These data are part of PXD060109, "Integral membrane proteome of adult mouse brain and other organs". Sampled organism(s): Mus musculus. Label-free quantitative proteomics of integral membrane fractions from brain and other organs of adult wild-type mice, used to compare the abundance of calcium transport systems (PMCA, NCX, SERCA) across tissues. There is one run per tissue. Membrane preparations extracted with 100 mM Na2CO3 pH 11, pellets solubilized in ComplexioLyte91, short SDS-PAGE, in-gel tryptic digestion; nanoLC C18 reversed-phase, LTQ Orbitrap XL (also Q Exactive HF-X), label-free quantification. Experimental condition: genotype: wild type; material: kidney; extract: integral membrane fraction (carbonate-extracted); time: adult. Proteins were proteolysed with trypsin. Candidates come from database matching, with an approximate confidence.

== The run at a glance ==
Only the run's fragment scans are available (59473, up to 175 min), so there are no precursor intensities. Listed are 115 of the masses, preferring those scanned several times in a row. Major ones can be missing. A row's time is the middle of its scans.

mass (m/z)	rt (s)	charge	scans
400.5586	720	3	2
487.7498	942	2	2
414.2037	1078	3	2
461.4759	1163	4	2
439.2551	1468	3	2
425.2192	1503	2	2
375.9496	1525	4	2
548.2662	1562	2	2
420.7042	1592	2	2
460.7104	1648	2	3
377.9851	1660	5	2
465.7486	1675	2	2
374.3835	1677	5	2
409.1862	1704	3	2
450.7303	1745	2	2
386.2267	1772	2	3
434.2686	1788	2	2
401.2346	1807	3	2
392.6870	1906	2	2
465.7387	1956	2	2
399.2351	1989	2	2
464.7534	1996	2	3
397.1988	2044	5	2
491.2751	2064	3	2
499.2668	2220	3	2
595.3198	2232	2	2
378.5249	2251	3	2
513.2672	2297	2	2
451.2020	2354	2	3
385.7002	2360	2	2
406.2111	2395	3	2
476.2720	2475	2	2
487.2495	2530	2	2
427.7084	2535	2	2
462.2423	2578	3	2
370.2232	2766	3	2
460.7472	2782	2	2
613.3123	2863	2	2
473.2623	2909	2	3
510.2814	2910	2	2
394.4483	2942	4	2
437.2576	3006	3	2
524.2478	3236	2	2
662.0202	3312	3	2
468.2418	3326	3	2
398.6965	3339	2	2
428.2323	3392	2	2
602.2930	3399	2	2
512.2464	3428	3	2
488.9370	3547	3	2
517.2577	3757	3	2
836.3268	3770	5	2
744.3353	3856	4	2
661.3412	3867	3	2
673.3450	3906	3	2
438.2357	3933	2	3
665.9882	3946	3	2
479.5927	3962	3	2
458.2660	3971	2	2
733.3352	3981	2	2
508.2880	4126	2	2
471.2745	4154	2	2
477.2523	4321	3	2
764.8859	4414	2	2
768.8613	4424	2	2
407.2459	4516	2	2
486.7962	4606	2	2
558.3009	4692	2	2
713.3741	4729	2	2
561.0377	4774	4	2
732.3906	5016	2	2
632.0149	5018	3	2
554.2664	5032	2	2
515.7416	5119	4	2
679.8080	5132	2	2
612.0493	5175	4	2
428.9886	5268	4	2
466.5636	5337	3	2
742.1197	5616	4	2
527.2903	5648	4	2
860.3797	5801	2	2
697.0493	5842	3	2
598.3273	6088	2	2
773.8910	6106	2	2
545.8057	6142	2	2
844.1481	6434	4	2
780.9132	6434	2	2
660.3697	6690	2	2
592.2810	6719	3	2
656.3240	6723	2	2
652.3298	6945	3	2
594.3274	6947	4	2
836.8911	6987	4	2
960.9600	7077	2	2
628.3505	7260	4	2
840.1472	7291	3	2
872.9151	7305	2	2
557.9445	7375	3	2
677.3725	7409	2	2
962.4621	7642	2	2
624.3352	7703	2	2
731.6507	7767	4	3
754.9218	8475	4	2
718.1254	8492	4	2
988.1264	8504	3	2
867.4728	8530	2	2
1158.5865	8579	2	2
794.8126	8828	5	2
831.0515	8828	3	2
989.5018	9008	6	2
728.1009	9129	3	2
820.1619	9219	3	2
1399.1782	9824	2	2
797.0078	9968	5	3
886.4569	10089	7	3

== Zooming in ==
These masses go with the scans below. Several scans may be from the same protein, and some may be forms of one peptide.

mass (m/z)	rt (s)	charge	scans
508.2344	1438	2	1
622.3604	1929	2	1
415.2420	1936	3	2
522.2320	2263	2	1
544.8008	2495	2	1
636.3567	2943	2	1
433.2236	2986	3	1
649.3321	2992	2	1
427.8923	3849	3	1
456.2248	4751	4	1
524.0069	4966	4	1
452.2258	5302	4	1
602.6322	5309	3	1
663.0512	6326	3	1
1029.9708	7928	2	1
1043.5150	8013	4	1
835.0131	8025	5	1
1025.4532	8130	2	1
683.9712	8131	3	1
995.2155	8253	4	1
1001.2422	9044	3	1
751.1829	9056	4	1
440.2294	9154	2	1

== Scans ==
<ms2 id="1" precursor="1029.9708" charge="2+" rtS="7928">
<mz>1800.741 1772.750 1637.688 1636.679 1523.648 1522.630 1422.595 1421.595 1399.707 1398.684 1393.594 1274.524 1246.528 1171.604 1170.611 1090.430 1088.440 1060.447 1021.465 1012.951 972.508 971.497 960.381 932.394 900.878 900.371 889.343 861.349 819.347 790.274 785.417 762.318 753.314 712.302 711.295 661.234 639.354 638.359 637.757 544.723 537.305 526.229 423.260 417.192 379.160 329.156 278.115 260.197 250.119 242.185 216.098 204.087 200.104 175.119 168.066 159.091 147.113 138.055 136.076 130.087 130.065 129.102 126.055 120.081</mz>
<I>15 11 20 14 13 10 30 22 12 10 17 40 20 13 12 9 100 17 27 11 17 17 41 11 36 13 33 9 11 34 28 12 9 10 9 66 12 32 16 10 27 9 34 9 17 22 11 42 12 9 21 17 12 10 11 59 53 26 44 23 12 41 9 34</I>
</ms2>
Possible identities: {"GRDC(cam)GDEVAQWFTNYLK": "99%"}
Ion assignments: 147.113 [y1], 260.197 [y2], 423.260 [y3], 537.305 [y4], 638.359 [y5], 785.417 [y6], 971.497 [y7], 1398.684 [y11], 329.156 [b3], 661.234 [b6], 790.274 [b7], 889.343 [b8], 960.381 [b9], 1088.440 [b10], 544.723 [b10++], 1274.524 [b11], 637.757 [b11++], 1421.595 [b12], 711.295 [b12++], 1522.630 [b13], 1636.679 [b14], 900.371 [b15++], 129.102 [y1-H2O], 130.087 [y1-NH3], 242.185 [y2-H2O], 753.314 [b13-NH3++], 861.349 [a8], 1060.447 [a10], 1246.528 [a11], 1393.594 [a12], 1021.465 [precursor-NH3++], 200.104 [AQ internal], 216.098 [TN internal], 250.119 [NY-CO internal], 278.115 [NY internal], 379.160 [TNY internal], 526.229 [FTNY internal], 120.081 [imm. F], 136.076 [imm. Y], 159.091 [imm. W], 972.508 [y7 isotope], 1422.595 [b12 isotope], 1637.688 [b14 isotope]

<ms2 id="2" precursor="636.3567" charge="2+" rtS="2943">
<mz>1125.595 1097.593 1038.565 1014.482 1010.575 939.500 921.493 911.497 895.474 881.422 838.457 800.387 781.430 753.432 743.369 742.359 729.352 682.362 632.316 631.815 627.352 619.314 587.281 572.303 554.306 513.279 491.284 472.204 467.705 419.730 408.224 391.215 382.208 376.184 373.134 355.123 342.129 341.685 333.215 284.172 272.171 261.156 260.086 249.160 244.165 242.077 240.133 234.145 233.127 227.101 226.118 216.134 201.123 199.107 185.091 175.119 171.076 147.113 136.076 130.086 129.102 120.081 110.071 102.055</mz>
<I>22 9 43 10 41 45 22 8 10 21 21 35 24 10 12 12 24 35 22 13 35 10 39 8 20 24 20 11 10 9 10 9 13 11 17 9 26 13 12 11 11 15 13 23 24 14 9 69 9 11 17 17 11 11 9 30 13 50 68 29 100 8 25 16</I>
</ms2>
Possible identities: unknown

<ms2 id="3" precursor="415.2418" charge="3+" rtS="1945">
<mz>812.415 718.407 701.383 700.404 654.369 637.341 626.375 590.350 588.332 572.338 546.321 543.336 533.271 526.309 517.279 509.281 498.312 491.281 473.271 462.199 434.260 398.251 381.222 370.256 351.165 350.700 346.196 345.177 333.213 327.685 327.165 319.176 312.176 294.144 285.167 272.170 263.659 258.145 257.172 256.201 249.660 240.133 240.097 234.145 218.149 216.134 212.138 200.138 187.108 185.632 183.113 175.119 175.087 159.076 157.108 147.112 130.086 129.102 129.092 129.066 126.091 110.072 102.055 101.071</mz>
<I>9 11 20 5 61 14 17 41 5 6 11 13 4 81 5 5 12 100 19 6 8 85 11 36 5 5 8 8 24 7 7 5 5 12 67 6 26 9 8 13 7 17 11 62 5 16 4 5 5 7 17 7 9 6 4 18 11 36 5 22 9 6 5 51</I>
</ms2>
Possible identities: {"RQLQQVGTVSK": "99%"}
Ion assignments: 147.112 [y1], 234.145 [y2], 333.213 [y3], 434.260 [y4], 491.281 [y5], 590.350 [y6], 718.407 [y7], 285.167 [b2], 398.251 [b3], 526.309 [b4], 263.659 [b4++], 654.369 [b5], 327.685 [b5++], 129.102 [y1-H2O], 130.086 [y1-NH3], 216.134 [y2-H2O], 473.271 [y5-H2O], 572.338 [y6-H2O], 700.404 [y7-H2O], 701.383 [y7-NH3], 350.700 [y7-H2O++], 381.222 [b3-NH3], 509.281 [b4-NH3], 637.341 [b5-NH3], 319.176 [b5-NH3++], 257.172 [a2], 370.256 [a3], 498.312 [a4], 626.375 [a5], 159.076 [GT internal], 187.108 [VS internal], 240.133 [VGT-H2O internal], 258.145 [VGT internal], 345.177 [GTVS internal], 101.071 [imm. Q]

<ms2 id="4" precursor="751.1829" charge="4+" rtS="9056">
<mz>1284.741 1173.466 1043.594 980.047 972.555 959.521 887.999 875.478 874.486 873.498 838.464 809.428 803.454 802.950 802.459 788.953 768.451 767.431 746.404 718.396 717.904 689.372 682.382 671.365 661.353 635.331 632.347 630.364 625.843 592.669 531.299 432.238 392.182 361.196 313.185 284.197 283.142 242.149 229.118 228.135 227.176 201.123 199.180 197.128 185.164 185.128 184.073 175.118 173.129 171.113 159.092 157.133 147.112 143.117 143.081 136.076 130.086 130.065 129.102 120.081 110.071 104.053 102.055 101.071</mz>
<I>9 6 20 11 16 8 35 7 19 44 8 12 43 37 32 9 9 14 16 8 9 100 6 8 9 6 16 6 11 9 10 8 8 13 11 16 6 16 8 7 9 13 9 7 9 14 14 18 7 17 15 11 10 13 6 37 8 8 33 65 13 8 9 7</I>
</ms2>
Possible identities: {"LGLPGQPRSTWLGVAALGLAAVALGTVAWR": "99%"}
Ion assignments: 175.118 [y1], 361.196 [y2], 432.238 [y3], 531.299 [y4], 632.347 [y5], 689.372 [y6], 802.459 [y7], 873.498 [y8], 972.555 [y9], 1043.594 [y10], 1284.741 [y13], 874.486 [y26+++], 171.113 [b2], 284.197 [b3], 682.382 [b13++], 767.431 [b15++], 802.950 [b16++], 887.999 [b18++], 980.047 [b20++], 671.365 [y6-H2O], 143.117 [a2], 143.081 [AA internal], 157.133 [AL-CO internal], 173.129 [TV-CO internal], 185.128 [AL internal], 201.123 [TV internal], 228.135 [GVA internal], 242.149 [VAA internal], 283.142 [PGQ internal], 313.185 [AALG internal], 101.071 [imm. Q], 159.092 [imm. W], 803.454 [b16++ isotope]

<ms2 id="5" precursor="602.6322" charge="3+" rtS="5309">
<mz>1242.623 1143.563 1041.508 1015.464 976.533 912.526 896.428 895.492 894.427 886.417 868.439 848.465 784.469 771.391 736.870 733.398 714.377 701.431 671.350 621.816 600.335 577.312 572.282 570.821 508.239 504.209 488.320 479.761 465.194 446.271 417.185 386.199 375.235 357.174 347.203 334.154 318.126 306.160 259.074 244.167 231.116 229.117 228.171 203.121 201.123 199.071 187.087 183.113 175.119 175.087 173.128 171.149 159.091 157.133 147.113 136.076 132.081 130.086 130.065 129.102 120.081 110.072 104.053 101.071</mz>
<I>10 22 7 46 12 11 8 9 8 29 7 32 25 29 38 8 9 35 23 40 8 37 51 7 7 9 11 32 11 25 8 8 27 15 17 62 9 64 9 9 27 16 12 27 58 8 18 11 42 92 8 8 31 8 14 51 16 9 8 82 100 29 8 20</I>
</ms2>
Possible identities: {"FWMVVKEDGHMVTAR": "99%"}
Ion assignments: 175.119 [y1], 347.203 [y3], 446.271 [y4], 577.312 [y5], 714.377 [y6], 771.391 [y7], 386.199 [y7++], 886.417 [y8], 1015.464 [y9], 508.239 [y9++], 1143.563 [y10], 572.282 [y10++], 1242.623 [y11], 621.816 [y11++], 671.350 [y12++], 736.870 [y13++], 334.154 [b2], 465.194 [b3], 306.160 [a2], 173.128 [VT-CO internal], 183.113 [VT-H2O internal], 201.123 [VT internal], 203.121 [MV-CO internal], 228.171 [VK internal], 231.116 [MV internal], 318.126 [WM internal], 104.053 [imm. M], 110.072 [imm. H], 120.081 [imm. F], 159.091 [imm. W]

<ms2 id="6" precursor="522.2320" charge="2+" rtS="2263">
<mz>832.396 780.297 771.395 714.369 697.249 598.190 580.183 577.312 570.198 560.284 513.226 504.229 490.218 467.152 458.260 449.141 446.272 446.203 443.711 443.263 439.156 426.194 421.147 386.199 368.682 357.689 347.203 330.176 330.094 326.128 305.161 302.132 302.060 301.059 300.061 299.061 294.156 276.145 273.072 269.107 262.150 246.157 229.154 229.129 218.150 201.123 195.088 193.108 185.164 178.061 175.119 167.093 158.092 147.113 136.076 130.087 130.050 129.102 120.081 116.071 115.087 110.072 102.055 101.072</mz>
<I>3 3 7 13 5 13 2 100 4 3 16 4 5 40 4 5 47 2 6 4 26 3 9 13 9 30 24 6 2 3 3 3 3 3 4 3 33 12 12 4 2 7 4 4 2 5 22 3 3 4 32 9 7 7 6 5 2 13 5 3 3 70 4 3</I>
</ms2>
Compared with scan 5, the neutral mass is about 762.43 Da lighter. Shared peaks include scan 5's y1, y3, y4, y5, y6, y7 and y7++.
Possible identities: {"(fo)-EDGHMVTAR": "90%"}
Ion assignments: 175.119 [y1], 246.157 [y2], 347.203 [y3], 446.272 [y4], 577.312 [y5], 714.369 [y6], 357.689 [y6++], 771.395 [y7], 386.199 [y7++], 443.711 [y8++], 273.072 [b2], 330.094 [b3], 467.152 [b4], 598.190 [b5], 158.092 [y1-NH3], 229.129 [y2-NH3], 330.176 [y3-NH3], 560.284 [y5-NH3], 449.141 [b4-H2O], 580.183 [b5-H2O], 780.297 [b7-H2O], 130.050 [a1], 439.156 [a4], 570.198 [a5], 513.226 [precursor-H2O++], 167.093 [GH-CO internal], 195.088 [GH internal], 201.123 [VT internal], 269.107 [HM internal], 326.128 [GHM internal], 102.055 [imm. E], 110.072 [imm. H]

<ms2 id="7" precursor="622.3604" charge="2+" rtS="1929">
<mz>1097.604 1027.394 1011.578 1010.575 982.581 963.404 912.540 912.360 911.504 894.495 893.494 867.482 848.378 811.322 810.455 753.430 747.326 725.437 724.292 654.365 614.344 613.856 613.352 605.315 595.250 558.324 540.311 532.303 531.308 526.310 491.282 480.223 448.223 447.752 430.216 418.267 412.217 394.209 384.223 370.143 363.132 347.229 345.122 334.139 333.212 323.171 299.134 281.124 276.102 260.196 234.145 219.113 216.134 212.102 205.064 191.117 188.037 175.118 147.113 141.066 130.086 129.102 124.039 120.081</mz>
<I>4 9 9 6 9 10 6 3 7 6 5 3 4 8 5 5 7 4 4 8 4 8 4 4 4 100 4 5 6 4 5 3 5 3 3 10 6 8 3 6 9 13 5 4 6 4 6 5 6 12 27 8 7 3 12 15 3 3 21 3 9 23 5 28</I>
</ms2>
The same neutral mass as scan 3, in a different charge state and at about the same time. Shared peaks include scan 3's b4, b5, y1, y2, y3 and y5.
Possible identities: {"RQLQQVGTVSK": "99%"}
Ion assignments: 147.113 [y1], 234.145 [y2], 333.212 [y3], 491.282 [y5], 526.310 [b4], 654.365 [b5], 753.430 [b6], 810.455 [b7], 911.504 [b8], 1010.575 [b9], 1097.604 [b10], 129.102 [y1-H2O], 130.086 [y1-NH3], 216.134 [y2-H2O], 893.494 [b8-H2O], 725.437 [a6], 982.581 [a9], 613.352 [precursor-H2O++]
Probably co-isolated: FADTSEDGM(ox)TR (2+, m/z 623.26): 175.118 [y1], 219.113 [b2], 334.139 [b3], 480.223 [y4], 595.250 [y5], 724.292 [y6], 811.322 [y7], 1027.394 [y9]

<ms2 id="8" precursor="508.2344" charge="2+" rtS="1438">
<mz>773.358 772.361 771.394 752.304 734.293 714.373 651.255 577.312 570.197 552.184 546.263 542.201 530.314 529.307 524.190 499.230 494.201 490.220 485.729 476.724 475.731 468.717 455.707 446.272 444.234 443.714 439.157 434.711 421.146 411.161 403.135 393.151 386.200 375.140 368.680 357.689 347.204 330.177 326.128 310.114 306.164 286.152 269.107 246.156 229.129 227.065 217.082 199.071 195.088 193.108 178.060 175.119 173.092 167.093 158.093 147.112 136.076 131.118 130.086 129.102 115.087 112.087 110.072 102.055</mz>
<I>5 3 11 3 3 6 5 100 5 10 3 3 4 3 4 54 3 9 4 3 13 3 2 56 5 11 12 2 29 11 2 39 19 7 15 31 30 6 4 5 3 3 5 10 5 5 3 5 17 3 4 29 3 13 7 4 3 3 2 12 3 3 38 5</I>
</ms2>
Relative to scan 6, this peptide measures about 28.00 Da lighter. Shared peaks include scan 6's y3, y4, y5, y6, y6++, y7, y7++ and y8++. Shifted by that mass: that scan's b4 to 439.157, b5 to 570.197.
Possible identities: {"EDGHMVTAR": "99%"}
Ion assignments: 175.119 [y1], 246.156 [y2], 347.204 [y3], 446.272 [y4], 577.312 [y5], 714.373 [y6], 357.689 [y6++], 771.394 [y7], 386.200 [y7++], 443.714 [y8++], 439.157 [b4], 570.197 [b5], 158.093 [y1-NH3], 229.129 [y2-NH3], 330.177 [y3-NH3], 434.711 [y8-H2O++], 227.065 [b2-H2O], 421.146 [b4-H2O], 552.184 [b5-H2O], 651.255 [b6-H2O], 326.128 [b6-H2O++], 752.304 [b7-H2O], 102.055 [a1], 217.082 [a2], 411.161 [a4], 542.201 [a5], 499.230 [precursor-H2O++], 167.093 [GH-CO internal], 173.092 [TA internal], 195.088 [GH internal], 269.107 [HM internal], 310.114 [DGH internal], 110.072 [imm. H], 112.087 [imm. R-NH3]

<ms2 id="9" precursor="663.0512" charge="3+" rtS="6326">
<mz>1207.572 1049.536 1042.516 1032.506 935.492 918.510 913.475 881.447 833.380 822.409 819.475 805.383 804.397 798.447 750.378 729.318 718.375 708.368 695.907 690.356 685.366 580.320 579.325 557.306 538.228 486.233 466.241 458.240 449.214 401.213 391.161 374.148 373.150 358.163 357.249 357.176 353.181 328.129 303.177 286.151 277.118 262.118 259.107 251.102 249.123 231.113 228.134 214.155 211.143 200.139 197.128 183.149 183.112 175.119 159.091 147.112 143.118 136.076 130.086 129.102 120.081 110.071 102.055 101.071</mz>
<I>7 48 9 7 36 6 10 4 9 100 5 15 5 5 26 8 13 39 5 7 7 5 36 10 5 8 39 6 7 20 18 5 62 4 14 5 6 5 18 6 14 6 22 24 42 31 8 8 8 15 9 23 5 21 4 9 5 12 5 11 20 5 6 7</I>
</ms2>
Possible identities: {"QLQQVGTVSKVWIYPIK": "90%"}
Ion assignments: 147.112 [y1], 357.249 [y3], 819.475 [y6], 695.907 [y12++], 129.102 [y1-H2O], 130.086 [y1-NH3], 353.181 [b3-NH3], 579.325 [b5-H2O], 580.320 [b5-NH3], 101.071 [a1], 214.155 [a2], 136.076 [imm. Y], 159.091 [imm. W]
Probably co-isolated: EFNLNELYQR (2+, m/z 663.33): 175.119 [y1], 277.118 [b2], 303.177 [y2], 391.161 [b3], 466.241 [y3], 708.368 [y5], 822.409 [y6], 935.492 [y7], 1049.536 [y8]

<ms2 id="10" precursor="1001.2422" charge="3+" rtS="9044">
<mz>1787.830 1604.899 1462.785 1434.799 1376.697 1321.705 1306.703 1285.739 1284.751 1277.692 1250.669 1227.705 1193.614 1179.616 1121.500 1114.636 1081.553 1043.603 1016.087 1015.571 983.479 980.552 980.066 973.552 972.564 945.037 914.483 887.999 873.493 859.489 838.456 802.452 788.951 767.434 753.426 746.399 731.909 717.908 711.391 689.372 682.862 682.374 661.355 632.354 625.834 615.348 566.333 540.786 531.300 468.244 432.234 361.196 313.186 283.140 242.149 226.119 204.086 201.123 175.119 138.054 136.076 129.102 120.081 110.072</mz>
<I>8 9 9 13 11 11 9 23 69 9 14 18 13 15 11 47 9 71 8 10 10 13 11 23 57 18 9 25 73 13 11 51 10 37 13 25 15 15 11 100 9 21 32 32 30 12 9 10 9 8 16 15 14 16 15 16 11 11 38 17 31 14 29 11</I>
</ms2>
Same neutral mass as scan 4, in a different charge state and at about the same time. Shared peaks include scan 4's y4, y5, y6, y7, y8, y9, y10 and y13.
Possible identities: {"LGLPGQPRSTWLGVAALGLAAVALGTVAWR": "99%"}
Ion assignments: 175.119 [y1], 361.196 [y2], 432.234 [y3], 531.300 [y4], 632.354 [y5], 689.372 [y6], 802.452 [y7], 873.493 [y8], 972.564 [y9], 1043.603 [y10], 1114.636 [y11], 1227.705 [y12], 1284.751 [y13], 566.333 [b6], 1306.703 [b12], 682.374 [b13++], 731.909 [b14++], 767.434 [b15++], 1604.899 [b16], 859.489 [b17++], 887.999 [b18++], 980.066 [b20++], 1015.571 [b21++], 1285.739 [b27++], 201.123 [TV internal], 226.119 [QP internal], 242.149 [VAA internal], 283.140 [PGQ internal], 313.186 [AALG internal]

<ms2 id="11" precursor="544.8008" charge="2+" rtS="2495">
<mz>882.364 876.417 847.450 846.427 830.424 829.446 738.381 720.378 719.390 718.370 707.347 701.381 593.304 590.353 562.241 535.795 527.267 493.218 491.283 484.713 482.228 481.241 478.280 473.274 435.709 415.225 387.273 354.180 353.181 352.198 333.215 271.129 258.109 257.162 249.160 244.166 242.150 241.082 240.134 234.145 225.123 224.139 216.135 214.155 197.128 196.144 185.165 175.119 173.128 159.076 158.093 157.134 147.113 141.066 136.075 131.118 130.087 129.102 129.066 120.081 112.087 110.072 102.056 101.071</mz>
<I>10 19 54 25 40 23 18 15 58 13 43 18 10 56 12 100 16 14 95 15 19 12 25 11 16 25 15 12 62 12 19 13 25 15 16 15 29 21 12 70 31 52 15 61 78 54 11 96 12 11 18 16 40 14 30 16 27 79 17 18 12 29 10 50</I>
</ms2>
Against scan 3, this peptide measures about 155.12 Da lighter. Recurring here: scan 3's y1, y2, y3, y5 and y6.
Possible identities: {"QLQQ(deam)VGTVSK": "99%"}
Ion assignments: 147.113 [y1], 234.145 [y2], 333.215 [y3], 491.283 [y5], 590.353 [y6], 719.390 [y7], 847.450 [y8], 242.150 [b2], 129.102 [y1-H2O], 130.087 [y1-NH3], 216.135 [y2-H2O], 473.274 [y5-H2O], 701.381 [y7-H2O], 829.446 [y8-H2O], 830.424 [y8-NH3], 415.225 [y8-H2O++], 224.139 [b2-H2O], 225.123 [b2-NH3], 352.198 [b3-H2O], 353.181 [b3-NH3], 481.241 [b4-H2O], 482.228 [b4-NH3], 738.381 [b7-H2O], 101.071 [a1], 214.155 [a2], 535.795 [precursor-H2O++], 141.066 [GT-H2O internal], 159.076 [GT internal], 258.109 [QQ(deam) internal]

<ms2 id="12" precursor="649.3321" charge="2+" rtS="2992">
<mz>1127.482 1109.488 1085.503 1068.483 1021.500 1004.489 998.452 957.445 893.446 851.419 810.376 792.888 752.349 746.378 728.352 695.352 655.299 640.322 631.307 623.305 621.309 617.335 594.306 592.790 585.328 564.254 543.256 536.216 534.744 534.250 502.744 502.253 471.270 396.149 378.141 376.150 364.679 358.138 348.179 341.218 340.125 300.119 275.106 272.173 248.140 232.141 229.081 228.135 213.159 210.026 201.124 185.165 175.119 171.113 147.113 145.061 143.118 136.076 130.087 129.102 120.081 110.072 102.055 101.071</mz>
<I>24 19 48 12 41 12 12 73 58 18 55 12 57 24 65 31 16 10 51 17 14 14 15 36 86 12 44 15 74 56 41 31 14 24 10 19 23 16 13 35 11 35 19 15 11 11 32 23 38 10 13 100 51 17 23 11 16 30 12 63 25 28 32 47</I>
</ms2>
Possible identities: {"LVQFDTSM(ox)KGR": "99%"}
Ion assignments: 175.119 [y1], 232.141 [y2], 594.306 [y5], 695.352 [y6], 348.179 [y6++], 810.376 [y7], 957.445 [y8], 1085.503 [y9], 543.256 [y9++], 592.790 [y10++], 213.159 [b2], 341.218 [b3], 746.378 [y7-CH4SO], 893.446 [y8-CH4SO], 1021.500 [y9-CH4SO], 1068.483 [y9-NH3], 534.250 [y9-H2O++], 534.744 [y9-NH3++], 185.165 [a2], 617.335 [precursor-CH4SO++], 640.322 [precursor-H2O++], 101.071 [imm. Q], 120.081 [imm. F]

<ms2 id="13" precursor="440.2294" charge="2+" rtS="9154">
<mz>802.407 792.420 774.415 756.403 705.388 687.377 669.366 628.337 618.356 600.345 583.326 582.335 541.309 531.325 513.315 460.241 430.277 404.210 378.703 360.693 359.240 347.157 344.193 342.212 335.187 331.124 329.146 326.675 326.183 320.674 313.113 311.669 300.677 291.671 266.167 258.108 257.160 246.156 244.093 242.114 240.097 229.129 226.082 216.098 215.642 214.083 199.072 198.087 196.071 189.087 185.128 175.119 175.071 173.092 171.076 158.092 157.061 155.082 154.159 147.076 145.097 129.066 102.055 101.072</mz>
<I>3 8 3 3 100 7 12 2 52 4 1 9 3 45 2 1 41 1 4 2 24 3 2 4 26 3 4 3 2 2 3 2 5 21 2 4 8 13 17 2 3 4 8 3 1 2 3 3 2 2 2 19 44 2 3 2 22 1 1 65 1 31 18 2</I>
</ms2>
Possible identities: {"SSSSTALAR": "99%"}
Ion assignments: 175.119 [y1], 246.156 [y2], 359.240 [y3], 430.277 [y4], 215.642 [y4++], 531.325 [y5], 266.167 [y5++], 618.356 [y6], 705.388 [y7], 792.420 [y8], 175.071 [b2], 158.092 [y1-NH3], 229.129 [y2-NH3], 342.212 [y3-NH3], 513.315 [y5-H2O], 257.160 [y5-H2O++], 600.345 [y6-H2O], 300.677 [y6-H2O++], 687.377 [y7-H2O], 344.193 [y7-H2O++], 774.415 [y8-H2O], 157.061 [b2-H2O], 244.093 [b3-H2O], 331.124 [b4-H2O], 147.076 [a2], 145.097 [TA-CO internal], 155.082 [TA-H2O internal], 171.076 [ST-H2O internal], 173.092 [TA internal], 185.128 [AL internal], 189.087 [ST internal], 347.157 [SSTA internal]

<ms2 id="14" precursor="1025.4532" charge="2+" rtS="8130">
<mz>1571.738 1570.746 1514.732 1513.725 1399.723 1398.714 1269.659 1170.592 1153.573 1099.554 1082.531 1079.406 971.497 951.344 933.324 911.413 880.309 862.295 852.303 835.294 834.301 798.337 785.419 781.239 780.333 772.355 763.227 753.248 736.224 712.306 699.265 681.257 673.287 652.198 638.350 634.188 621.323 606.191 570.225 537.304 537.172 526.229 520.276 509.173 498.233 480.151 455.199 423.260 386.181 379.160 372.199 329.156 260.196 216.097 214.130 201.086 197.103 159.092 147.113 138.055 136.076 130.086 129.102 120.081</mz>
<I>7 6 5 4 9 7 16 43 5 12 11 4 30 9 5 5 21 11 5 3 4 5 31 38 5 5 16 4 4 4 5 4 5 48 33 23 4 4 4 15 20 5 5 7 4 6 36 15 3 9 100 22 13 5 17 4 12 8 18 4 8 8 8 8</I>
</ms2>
Relative to scan 1, the neutral mass is about 9.04 Da lighter. Shared peaks include that scan's y1, y2, y3, y4, y5, y6, y7 and y11. Shifted by that mass: that scan's b6 to 652.198, b7 to 781.239, b8 to 880.309, b9 to 951.344, b10 to 1079.406.
Possible identities: {"GRDC(triox)GDEVAQWFTNYLK": "90%"}
Ion assignments: 147.113 [y1], 260.196 [y2], 423.260 [y3], 537.304 [y4], 638.350 [y5], 785.419 [y6], 971.497 [y7], 1099.554 [y8], 1170.592 [y9], 1269.659 [y10], 1398.714 [y11], 1513.725 [y12], 1570.746 [y13], 214.130 [b2], 329.156 [b3], 480.151 [b4], 537.172 [b5], 652.198 [b6], 781.239 [b7], 880.309 [b8], 951.344 [b9], 1079.406 [b10], 129.102 [y1-H2O], 130.086 [y1-NH3], 520.276 [y4-NH3], 621.323 [y5-NH3], 1082.531 [y8-NH3], 1153.573 [y9-NH3], 197.103 [b2-NH3], 634.188 [b6-H2O], 763.227 [b7-H2O], 862.295 [b8-H2O], 509.173 [a5], 753.248 [a7], 216.097 [TN internal], 379.160 [TNY internal], 386.181 [AQW internal], 526.229 [FTNY internal], 120.081 [imm. F], 136.076 [imm. Y], 159.092 [imm. W], 1399.723 [y11 isotope], 1514.732 [y12 isotope], 1571.738 [y13 isotope]

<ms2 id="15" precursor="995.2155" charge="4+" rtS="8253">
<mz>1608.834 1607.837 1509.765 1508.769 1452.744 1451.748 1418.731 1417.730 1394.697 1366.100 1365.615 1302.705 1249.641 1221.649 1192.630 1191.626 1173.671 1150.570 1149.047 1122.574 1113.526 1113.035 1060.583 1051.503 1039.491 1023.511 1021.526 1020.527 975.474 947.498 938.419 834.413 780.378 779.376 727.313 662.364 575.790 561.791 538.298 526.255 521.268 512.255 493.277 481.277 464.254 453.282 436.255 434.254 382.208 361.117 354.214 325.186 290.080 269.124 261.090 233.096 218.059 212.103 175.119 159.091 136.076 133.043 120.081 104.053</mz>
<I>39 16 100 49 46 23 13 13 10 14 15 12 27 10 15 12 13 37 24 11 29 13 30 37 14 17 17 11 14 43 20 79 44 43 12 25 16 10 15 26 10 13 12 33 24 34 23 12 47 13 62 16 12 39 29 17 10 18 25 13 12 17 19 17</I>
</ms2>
Possible identities: {"MEYFRPNIVVSGC(cam)EAFEEDTWDELLIGDVEMKR": "99%"}
Ion assignments: 175.119 [y1], 434.254 [y3], 662.364 [y5], 834.413 [y7], 947.498 [y8], 1060.583 [y9], 1173.671 [y10], 1302.705 [y11], 1417.730 [y12], 1039.491 [y17++], 1113.035 [y18++], 261.090 [b2], 938.419 [b7], 1051.503 [b8], 526.255 [b8++], 1150.570 [b9], 575.790 [b9++], 1249.641 [b10], 233.096 [a2], 1023.511 [a8], 1122.574 [a9], 1221.649 [a10], 325.186 [PNI internal], 361.117 [C(cam)EA internal], 104.053 [imm. M], 120.081 [imm. F], 133.043 [imm. C(cam)], 136.076 [imm. Y], 159.091 [imm. W], 1418.731 [y12 isotope]

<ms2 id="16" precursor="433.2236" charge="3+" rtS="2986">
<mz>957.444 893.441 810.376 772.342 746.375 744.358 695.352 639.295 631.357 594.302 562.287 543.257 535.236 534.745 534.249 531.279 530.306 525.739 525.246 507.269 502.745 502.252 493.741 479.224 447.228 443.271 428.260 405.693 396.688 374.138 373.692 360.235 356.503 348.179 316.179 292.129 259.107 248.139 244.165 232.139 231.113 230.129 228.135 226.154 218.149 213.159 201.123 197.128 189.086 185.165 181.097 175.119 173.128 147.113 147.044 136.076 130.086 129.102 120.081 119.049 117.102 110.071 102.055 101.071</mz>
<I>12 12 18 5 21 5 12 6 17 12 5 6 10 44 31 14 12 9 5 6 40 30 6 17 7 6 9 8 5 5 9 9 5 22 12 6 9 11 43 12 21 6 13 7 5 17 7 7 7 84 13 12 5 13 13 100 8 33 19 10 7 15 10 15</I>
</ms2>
The same neutral mass as scan 12, in a different charge state and at about the same time. The peaks in common include that scan's y1, y2, y5, y6, y6++, y7, y8 and y9++.
Possible identities: {"LVQFDTSM(ox)KGR": "99%"}
Ion assignments: 175.119 [y1], 232.139 [y2], 360.235 [y3], 507.269 [y4], 594.302 [y5], 695.352 [y6], 348.179 [y6++], 810.376 [y7], 405.693 [y7++], 957.444 [y8], 479.224 [y8++], 543.257 [y9++], 213.159 [b2], 443.271 [y4-CH4SO], 530.306 [y5-CH4SO], 316.179 [y6-CH4SO++], 746.375 [y7-CH4SO], 373.692 [y7-CH4SO++], 396.688 [y7-H2O++], 893.441 [y8-CH4SO], 447.228 [y8-CH4SO++], 534.249 [y9-H2O++], 534.745 [y9-NH3++], 525.246 [b9-NH3++], 185.165 [a2], 101.071 [imm. Q], 120.081 [imm. F]

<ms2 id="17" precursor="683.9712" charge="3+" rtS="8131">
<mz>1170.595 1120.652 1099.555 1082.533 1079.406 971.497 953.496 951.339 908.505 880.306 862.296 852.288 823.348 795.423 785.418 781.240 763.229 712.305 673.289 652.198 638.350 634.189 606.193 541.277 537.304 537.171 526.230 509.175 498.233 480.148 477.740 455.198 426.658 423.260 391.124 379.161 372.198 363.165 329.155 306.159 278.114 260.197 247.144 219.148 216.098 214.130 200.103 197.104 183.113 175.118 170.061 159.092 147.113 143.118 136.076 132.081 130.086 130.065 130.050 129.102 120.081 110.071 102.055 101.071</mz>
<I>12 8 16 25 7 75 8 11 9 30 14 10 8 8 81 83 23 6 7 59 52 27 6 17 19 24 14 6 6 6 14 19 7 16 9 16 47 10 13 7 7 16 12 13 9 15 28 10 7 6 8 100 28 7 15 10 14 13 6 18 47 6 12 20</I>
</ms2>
Same neutral mass as scan 14, in a different charge state and at about the same time. Shared peaks include scan 14's y2, y3, y4, y5, y6, y7, y8 and y9.
Possible identities: {"GRDC(triox)GDEVAQWFTNYLK": "90%"}
Ion assignments: 147.113 [y1], 260.197 [y2], 423.260 [y3], 537.304 [y4], 638.350 [y5], 785.418 [y6], 971.497 [y7], 1099.555 [y8], 1170.595 [y9], 214.130 [b2], 329.155 [b3], 480.148 [b4], 537.171 [b5], 652.198 [b6], 781.240 [b7], 391.124 [b7++], 880.306 [b8], 951.339 [b9], 1079.406 [b10], 129.102 [y1-H2O], 130.086 [y1-NH3], 953.496 [y7-H2O], 477.740 [y7-NH3++], 1082.533 [y8-NH3], 541.277 [y8-H2O++], 197.104 [b2-NH3], 634.189 [b6-H2O], 763.229 [b7-H2O], 862.296 [b8-H2O], 509.175 [a5], 200.103 [AQ internal], 216.098 [TN internal], 278.114 [NY internal], 363.165 [FTN internal], 379.161 [TNY internal], 526.230 [FTNY internal], 101.071 [imm. Q], 102.055 [imm. E], 120.081 [imm. F], 136.076 [imm. Y], 159.092 [imm. W]

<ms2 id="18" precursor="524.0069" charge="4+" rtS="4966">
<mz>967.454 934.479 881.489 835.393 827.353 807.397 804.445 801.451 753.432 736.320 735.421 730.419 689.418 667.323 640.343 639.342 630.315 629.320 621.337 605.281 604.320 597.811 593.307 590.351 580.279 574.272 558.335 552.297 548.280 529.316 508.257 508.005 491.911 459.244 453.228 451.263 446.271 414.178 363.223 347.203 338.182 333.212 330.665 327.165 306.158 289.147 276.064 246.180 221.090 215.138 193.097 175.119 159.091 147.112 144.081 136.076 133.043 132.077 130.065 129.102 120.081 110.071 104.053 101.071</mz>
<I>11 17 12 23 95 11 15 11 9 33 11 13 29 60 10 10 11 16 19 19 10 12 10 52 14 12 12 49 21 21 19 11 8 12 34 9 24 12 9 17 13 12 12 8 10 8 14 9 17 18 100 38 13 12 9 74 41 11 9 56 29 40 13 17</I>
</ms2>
Relative to scan 5, this peptide measures about 287.12 Da heavier. Shared peaks include that scan's y1, y3 and y4.
Possible identities: {"DRFWMVVKEDGHM(ox)VTAR": "99%"}
Ion assignments: 175.119 [y1], 347.203 [y3], 446.271 [y4], 593.307 [y5], 580.279 [y10++], 605.281 [b4], 736.320 [b5], 835.393 [b6], 967.454 [y9-CH4SO], 548.280 [y10-CH4SO++], 807.397 [a6], 508.005 [precursor-CH4SO++++], 104.053 [imm. M], 110.071 [imm. H], 120.081 [imm. F], 159.091 [imm. W], 508.257 [precursor-CH4SO++++ isotope]
Probably co-isolated: GYC(cam)DVFMR (2+, m/z 524.22): 221.090 [b2], 306.158 [y2], 453.228 [y3], 552.297 [y4], 667.323 [y5], 827.353 [y6]

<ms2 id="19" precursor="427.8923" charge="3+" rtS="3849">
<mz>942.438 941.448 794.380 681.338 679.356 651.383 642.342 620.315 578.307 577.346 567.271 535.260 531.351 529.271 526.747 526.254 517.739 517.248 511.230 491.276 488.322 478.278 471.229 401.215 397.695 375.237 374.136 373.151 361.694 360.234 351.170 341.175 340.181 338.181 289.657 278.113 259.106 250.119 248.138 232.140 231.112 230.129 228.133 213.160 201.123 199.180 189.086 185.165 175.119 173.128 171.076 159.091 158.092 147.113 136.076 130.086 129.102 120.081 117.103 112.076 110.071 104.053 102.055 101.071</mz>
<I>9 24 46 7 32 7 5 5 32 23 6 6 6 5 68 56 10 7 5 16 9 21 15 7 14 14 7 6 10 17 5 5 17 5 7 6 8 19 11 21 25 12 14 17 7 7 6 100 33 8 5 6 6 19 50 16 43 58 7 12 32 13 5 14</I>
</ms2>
Relative to scan 16, this peptide measures about 15.99 Da lighter. The peaks in common include that scan's b2, y1, y2 and y3. Moved by the same mass, divided by the ion's charge: scan 16's y4 to 491.276, y5 to 578.307, y6 to 679.356, y6++ to 340.181, y7 to 794.380.
Possible identities: {"LVQFDTSMKGR": "99%"}
Ion assignments: 175.119 [y1], 232.140 [y2], 360.234 [y3], 491.276 [y4], 578.307 [y5], 289.657 [y5++], 679.356 [y6], 340.181 [y6++], 794.380 [y7], 397.695 [y7++], 941.448 [y8], 471.229 [y8++], 535.260 [y9++], 213.160 [b2], 158.092 [y1-NH3], 526.254 [y9-H2O++], 526.747 [y9-NH3++], 517.248 [b9-NH3++], 185.165 [a2], 171.076 [TS-H2O internal], 189.086 [TS internal], 228.133 [VQ internal], 101.071 [imm. Q], 104.053 [imm. M], 120.081 [imm. F]

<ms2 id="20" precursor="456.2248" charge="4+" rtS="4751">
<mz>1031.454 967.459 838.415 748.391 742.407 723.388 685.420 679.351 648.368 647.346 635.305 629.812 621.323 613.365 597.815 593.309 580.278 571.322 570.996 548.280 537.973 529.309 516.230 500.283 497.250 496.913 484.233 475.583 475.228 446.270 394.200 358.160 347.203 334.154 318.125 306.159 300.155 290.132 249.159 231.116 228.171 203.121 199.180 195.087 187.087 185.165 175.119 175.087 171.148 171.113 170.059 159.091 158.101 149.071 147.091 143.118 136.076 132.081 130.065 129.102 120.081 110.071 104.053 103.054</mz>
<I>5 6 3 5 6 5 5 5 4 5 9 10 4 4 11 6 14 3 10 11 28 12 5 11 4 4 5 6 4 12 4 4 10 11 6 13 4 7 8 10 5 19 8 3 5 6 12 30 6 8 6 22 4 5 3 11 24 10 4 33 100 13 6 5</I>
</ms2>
Against scan 5, the neutral mass is about 16.00 Da heavier. The peaks in common include that scan's b2, y1, y3 and y4. Moved by the same mass, divided by the ion's charge: scan 5's y5 to 593.309, y7++ to 394.200, y9 to 1031.454, y9++ to 516.230, y10++ to 580.278.
Possible identities: {"FWMVVKEDGHM(ox)VTAR": "99%"}
Ion assignments: 175.119 [y1], 347.203 [y3], 446.270 [y4], 593.309 [y5], 394.200 [y7++], 1031.454 [y9], 516.230 [y9++], 580.278 [y10++], 629.812 [y11++], 679.351 [y12++], 496.913 [y13+++], 334.154 [b2], 529.309 [y5-CH4SO], 723.388 [y7-CH4SO], 838.415 [y8-CH4SO], 967.459 [y9-CH4SO], 484.233 [y9-CH4SO++], 548.280 [y10-CH4SO++], 597.815 [y11-CH4SO++], 647.346 [y12-CH4SO++], 306.159 [a2], 104.053 [imm. M], 110.071 [imm. H], 120.081 [imm. F], 159.091 [imm. W], 497.250 [y13+++ isotope]

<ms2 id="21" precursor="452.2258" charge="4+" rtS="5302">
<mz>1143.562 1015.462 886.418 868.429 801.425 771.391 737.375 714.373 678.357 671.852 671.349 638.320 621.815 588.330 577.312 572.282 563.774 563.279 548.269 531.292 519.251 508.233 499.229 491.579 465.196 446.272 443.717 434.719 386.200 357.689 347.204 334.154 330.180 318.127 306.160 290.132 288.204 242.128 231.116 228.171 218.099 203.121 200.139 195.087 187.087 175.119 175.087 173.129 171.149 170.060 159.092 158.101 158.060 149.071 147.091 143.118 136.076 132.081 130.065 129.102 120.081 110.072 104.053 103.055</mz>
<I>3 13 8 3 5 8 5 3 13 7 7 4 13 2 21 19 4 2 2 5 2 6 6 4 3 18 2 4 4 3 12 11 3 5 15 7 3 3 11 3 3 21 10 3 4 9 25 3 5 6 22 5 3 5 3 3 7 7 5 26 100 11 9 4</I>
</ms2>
Same neutral mass as scan 5, at another charge and at about the same time. Recurring here: scan 5's y7++, y8, y9, y9++, y10, y10++, y11++ and y12++.
Possible identities: {"FWMVVKEDGHMVTAR": "99%"}
Ion assignments: 175.119 [y1], 347.204 [y3], 446.272 [y4], 577.312 [y5], 714.373 [y6], 357.689 [y6++], 771.391 [y7], 386.200 [y7++], 886.418 [y8], 443.717 [y8++], 1015.462 [y9], 508.233 [y9++], 1143.562 [y10], 572.282 [y10++], 621.815 [y11++], 671.349 [y12++], 491.579 [y13+++], 334.154 [b2], 465.196 [b3], 330.180 [y3-NH3], 499.229 [y9-H2O++], 563.279 [y10-H2O++], 563.774 [y10-NH3++], 306.160 [a2], 195.087 [GH internal], 203.121 [MV-CO internal], 228.171 [VK internal], 231.116 [MV internal], 290.132 [WM-CO internal], 318.127 [WM internal], 104.053 [imm. M], 110.072 [imm. H], 120.081 [imm. F], 159.092 [imm. W], 671.852 [y12++ isotope]

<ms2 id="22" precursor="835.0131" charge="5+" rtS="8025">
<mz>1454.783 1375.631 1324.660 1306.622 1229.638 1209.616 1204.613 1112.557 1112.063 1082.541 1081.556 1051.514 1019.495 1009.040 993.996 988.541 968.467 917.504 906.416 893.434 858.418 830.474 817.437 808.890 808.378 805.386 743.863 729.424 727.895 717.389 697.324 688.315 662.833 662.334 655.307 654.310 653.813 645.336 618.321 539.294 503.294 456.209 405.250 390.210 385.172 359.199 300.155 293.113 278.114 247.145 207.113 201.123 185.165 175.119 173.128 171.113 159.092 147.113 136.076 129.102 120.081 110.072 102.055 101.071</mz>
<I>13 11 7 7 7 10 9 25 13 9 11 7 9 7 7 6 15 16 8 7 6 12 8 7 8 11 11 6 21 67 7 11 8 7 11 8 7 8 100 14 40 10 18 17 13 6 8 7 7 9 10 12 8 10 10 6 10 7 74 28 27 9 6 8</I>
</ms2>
Possible identities: {"KLYPSESYLQNYEVAYPDC(cam)SPVHLISEASLVDLNTR": "98%"}
Ion assignments: 175.119 [y1], 390.210 [y3], 503.294 [y4], 618.321 [y5], 717.389 [y6], 359.199 [y6++], 830.474 [y7], 917.504 [y8], 988.541 [y9], 1204.613 [y11], 1112.063 [y20++], 405.250 [b3], 968.467 [b8], 1081.556 [b9], 1209.616 [b10], 662.334 [b11++], 743.863 [b12++], 808.378 [b13++], 893.434 [b15++], 1306.622 [b11-NH3], 171.113 [VA internal], 173.128 [IS-CO internal], 201.123 [IS internal], 278.114 [NY internal], 293.113 [YE internal], 300.155 [EVA internal], 101.071 [imm. Q], 102.055 [imm. E], 110.072 [imm. H], 136.076 [imm. Y], 662.833 [b11++ isotope], 1112.557 [y20++ isotope]

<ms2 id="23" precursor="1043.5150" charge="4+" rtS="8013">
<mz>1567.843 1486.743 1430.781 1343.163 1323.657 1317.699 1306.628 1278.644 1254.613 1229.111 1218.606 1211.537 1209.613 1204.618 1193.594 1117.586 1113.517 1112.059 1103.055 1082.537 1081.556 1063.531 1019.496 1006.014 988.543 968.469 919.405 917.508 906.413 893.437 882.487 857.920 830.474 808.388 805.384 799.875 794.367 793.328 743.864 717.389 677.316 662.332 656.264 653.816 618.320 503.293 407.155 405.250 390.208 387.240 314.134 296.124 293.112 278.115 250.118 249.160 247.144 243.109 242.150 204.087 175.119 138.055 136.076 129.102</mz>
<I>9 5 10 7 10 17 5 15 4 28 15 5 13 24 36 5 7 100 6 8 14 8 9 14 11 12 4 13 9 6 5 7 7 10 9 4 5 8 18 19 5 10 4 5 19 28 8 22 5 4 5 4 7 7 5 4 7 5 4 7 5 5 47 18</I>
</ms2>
The same neutral mass as scan 22, in a different charge state and at about the same time. Shared peaks include that scan's y4, y5, y6, y7, y8, y9, y11 and y20++.
Possible identities: {"KLYPSESYLQNYEVAYPDC(cam)SPVHLISEASLVDLNTR": "99%"}
Ion assignments: 175.119 [y1], 390.208 [y3], 503.293 [y4], 618.320 [y5], 717.389 [y6], 830.474 [y7], 917.508 [y8], 988.543 [y9], 1117.586 [y10], 1204.618 [y11], 1317.699 [y12], 1430.781 [y13], 1567.843 [y14], 882.487 [y16++], 1006.014 [y18++], 1063.531 [y19++], 1112.059 [y20++], 1193.594 [y21++], 1229.111 [y22++], 1278.644 [y23++], 1343.163 [y24++], 405.250 [b3], 968.469 [b8], 1081.556 [b9], 1209.613 [b10], 1323.657 [b11], 662.332 [b11++], 743.864 [b12++], 808.388 [b13++], 857.920 [b14++], 893.437 [b15++], 1103.055 [y20-H2O++], 387.240 [b3-H2O], 1306.628 [b11-NH3], 653.816 [b11-NH3++], 799.875 [b13-NH3++], 242.150 [LQ internal], 243.109 [QN internal], 250.118 [NY-CO internal], 278.115 [NY internal], 293.112 [YE internal], 296.124 [PSE-H2O internal], 314.134 [PSE internal], 407.155 [NYE internal], 677.316 [PSESYL internal], 136.076 [imm. Y]

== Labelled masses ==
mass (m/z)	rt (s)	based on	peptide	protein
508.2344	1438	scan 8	EDGHMVTAR	Mtarc2
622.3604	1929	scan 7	RQLQQVGTVSK	Mtarc2
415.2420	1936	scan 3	RQLQQVGTVSK	Mtarc2
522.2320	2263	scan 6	(fo)-EDGHMVTAR	Mtarc2
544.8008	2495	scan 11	QLQQ(deam)VGTVSK	Mtarc2
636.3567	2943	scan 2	not assigned	-
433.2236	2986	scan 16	LVQFDTSM(ox)KGR	Mtarc2
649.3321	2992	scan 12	LVQFDTSM(ox)KGR	Mtarc2
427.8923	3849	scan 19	LVQFDTSMKGR	Mtarc2
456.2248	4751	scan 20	FWMVVKEDGHM(ox)VTAR	Mtarc2
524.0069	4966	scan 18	DRFWMVVKEDGHM(ox)VTAR	Mtarc2
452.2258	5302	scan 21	FWMVVKEDGHMVTAR	Mtarc2
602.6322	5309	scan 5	FWMVVKEDGHMVTAR	Mtarc2
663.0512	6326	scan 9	QLQQVGTVSKVWIYPIK	Mtarc2
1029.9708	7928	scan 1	GRDC(cam)GDEVAQWFTNYLK	Mtarc2
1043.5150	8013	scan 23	KLYPSESYLQNYEVAYPDC(cam)SPVHLISEASLVDLNTR	Mtarc2
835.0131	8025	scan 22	KLYPSESYLQNYEVAYPDC(cam)SPVHLISEASLVDLNTR	Mtarc2
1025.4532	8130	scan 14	GRDC(triox)GDEVAQWFTNYLK	Mtarc2
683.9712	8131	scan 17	GRDC(triox)GDEVAQWFTNYLK	Mtarc2
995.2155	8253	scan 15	MEYFRPNIVVSGC(cam)EAFEEDTWDELLIGDVEMKR	Mtarc2
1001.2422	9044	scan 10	LGLPGQPRSTWLGVAALGLAAVALGTVAWR	Mtarc2
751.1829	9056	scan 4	LGLPGQPRSTWLGVAALGLAAVALGTVAWR	Mtarc2
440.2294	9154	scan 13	SSSSTALAR	Mtarc2

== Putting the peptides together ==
- Scans 1, 3, 4, 5, 6, 7, 8, 9, 10, 11, 12, 13, 14, 15, 16, 17, 18, 19, 20, 21, 22 and 23: 12 peptides of Mitochondrial amidoxime reducing component 2 (Mtarc2, Q922Q1). These scans cover residues 3-41, 49-66, 90-106, 157-173, 179-189, 193-228 and 235-267 of its 338 residues.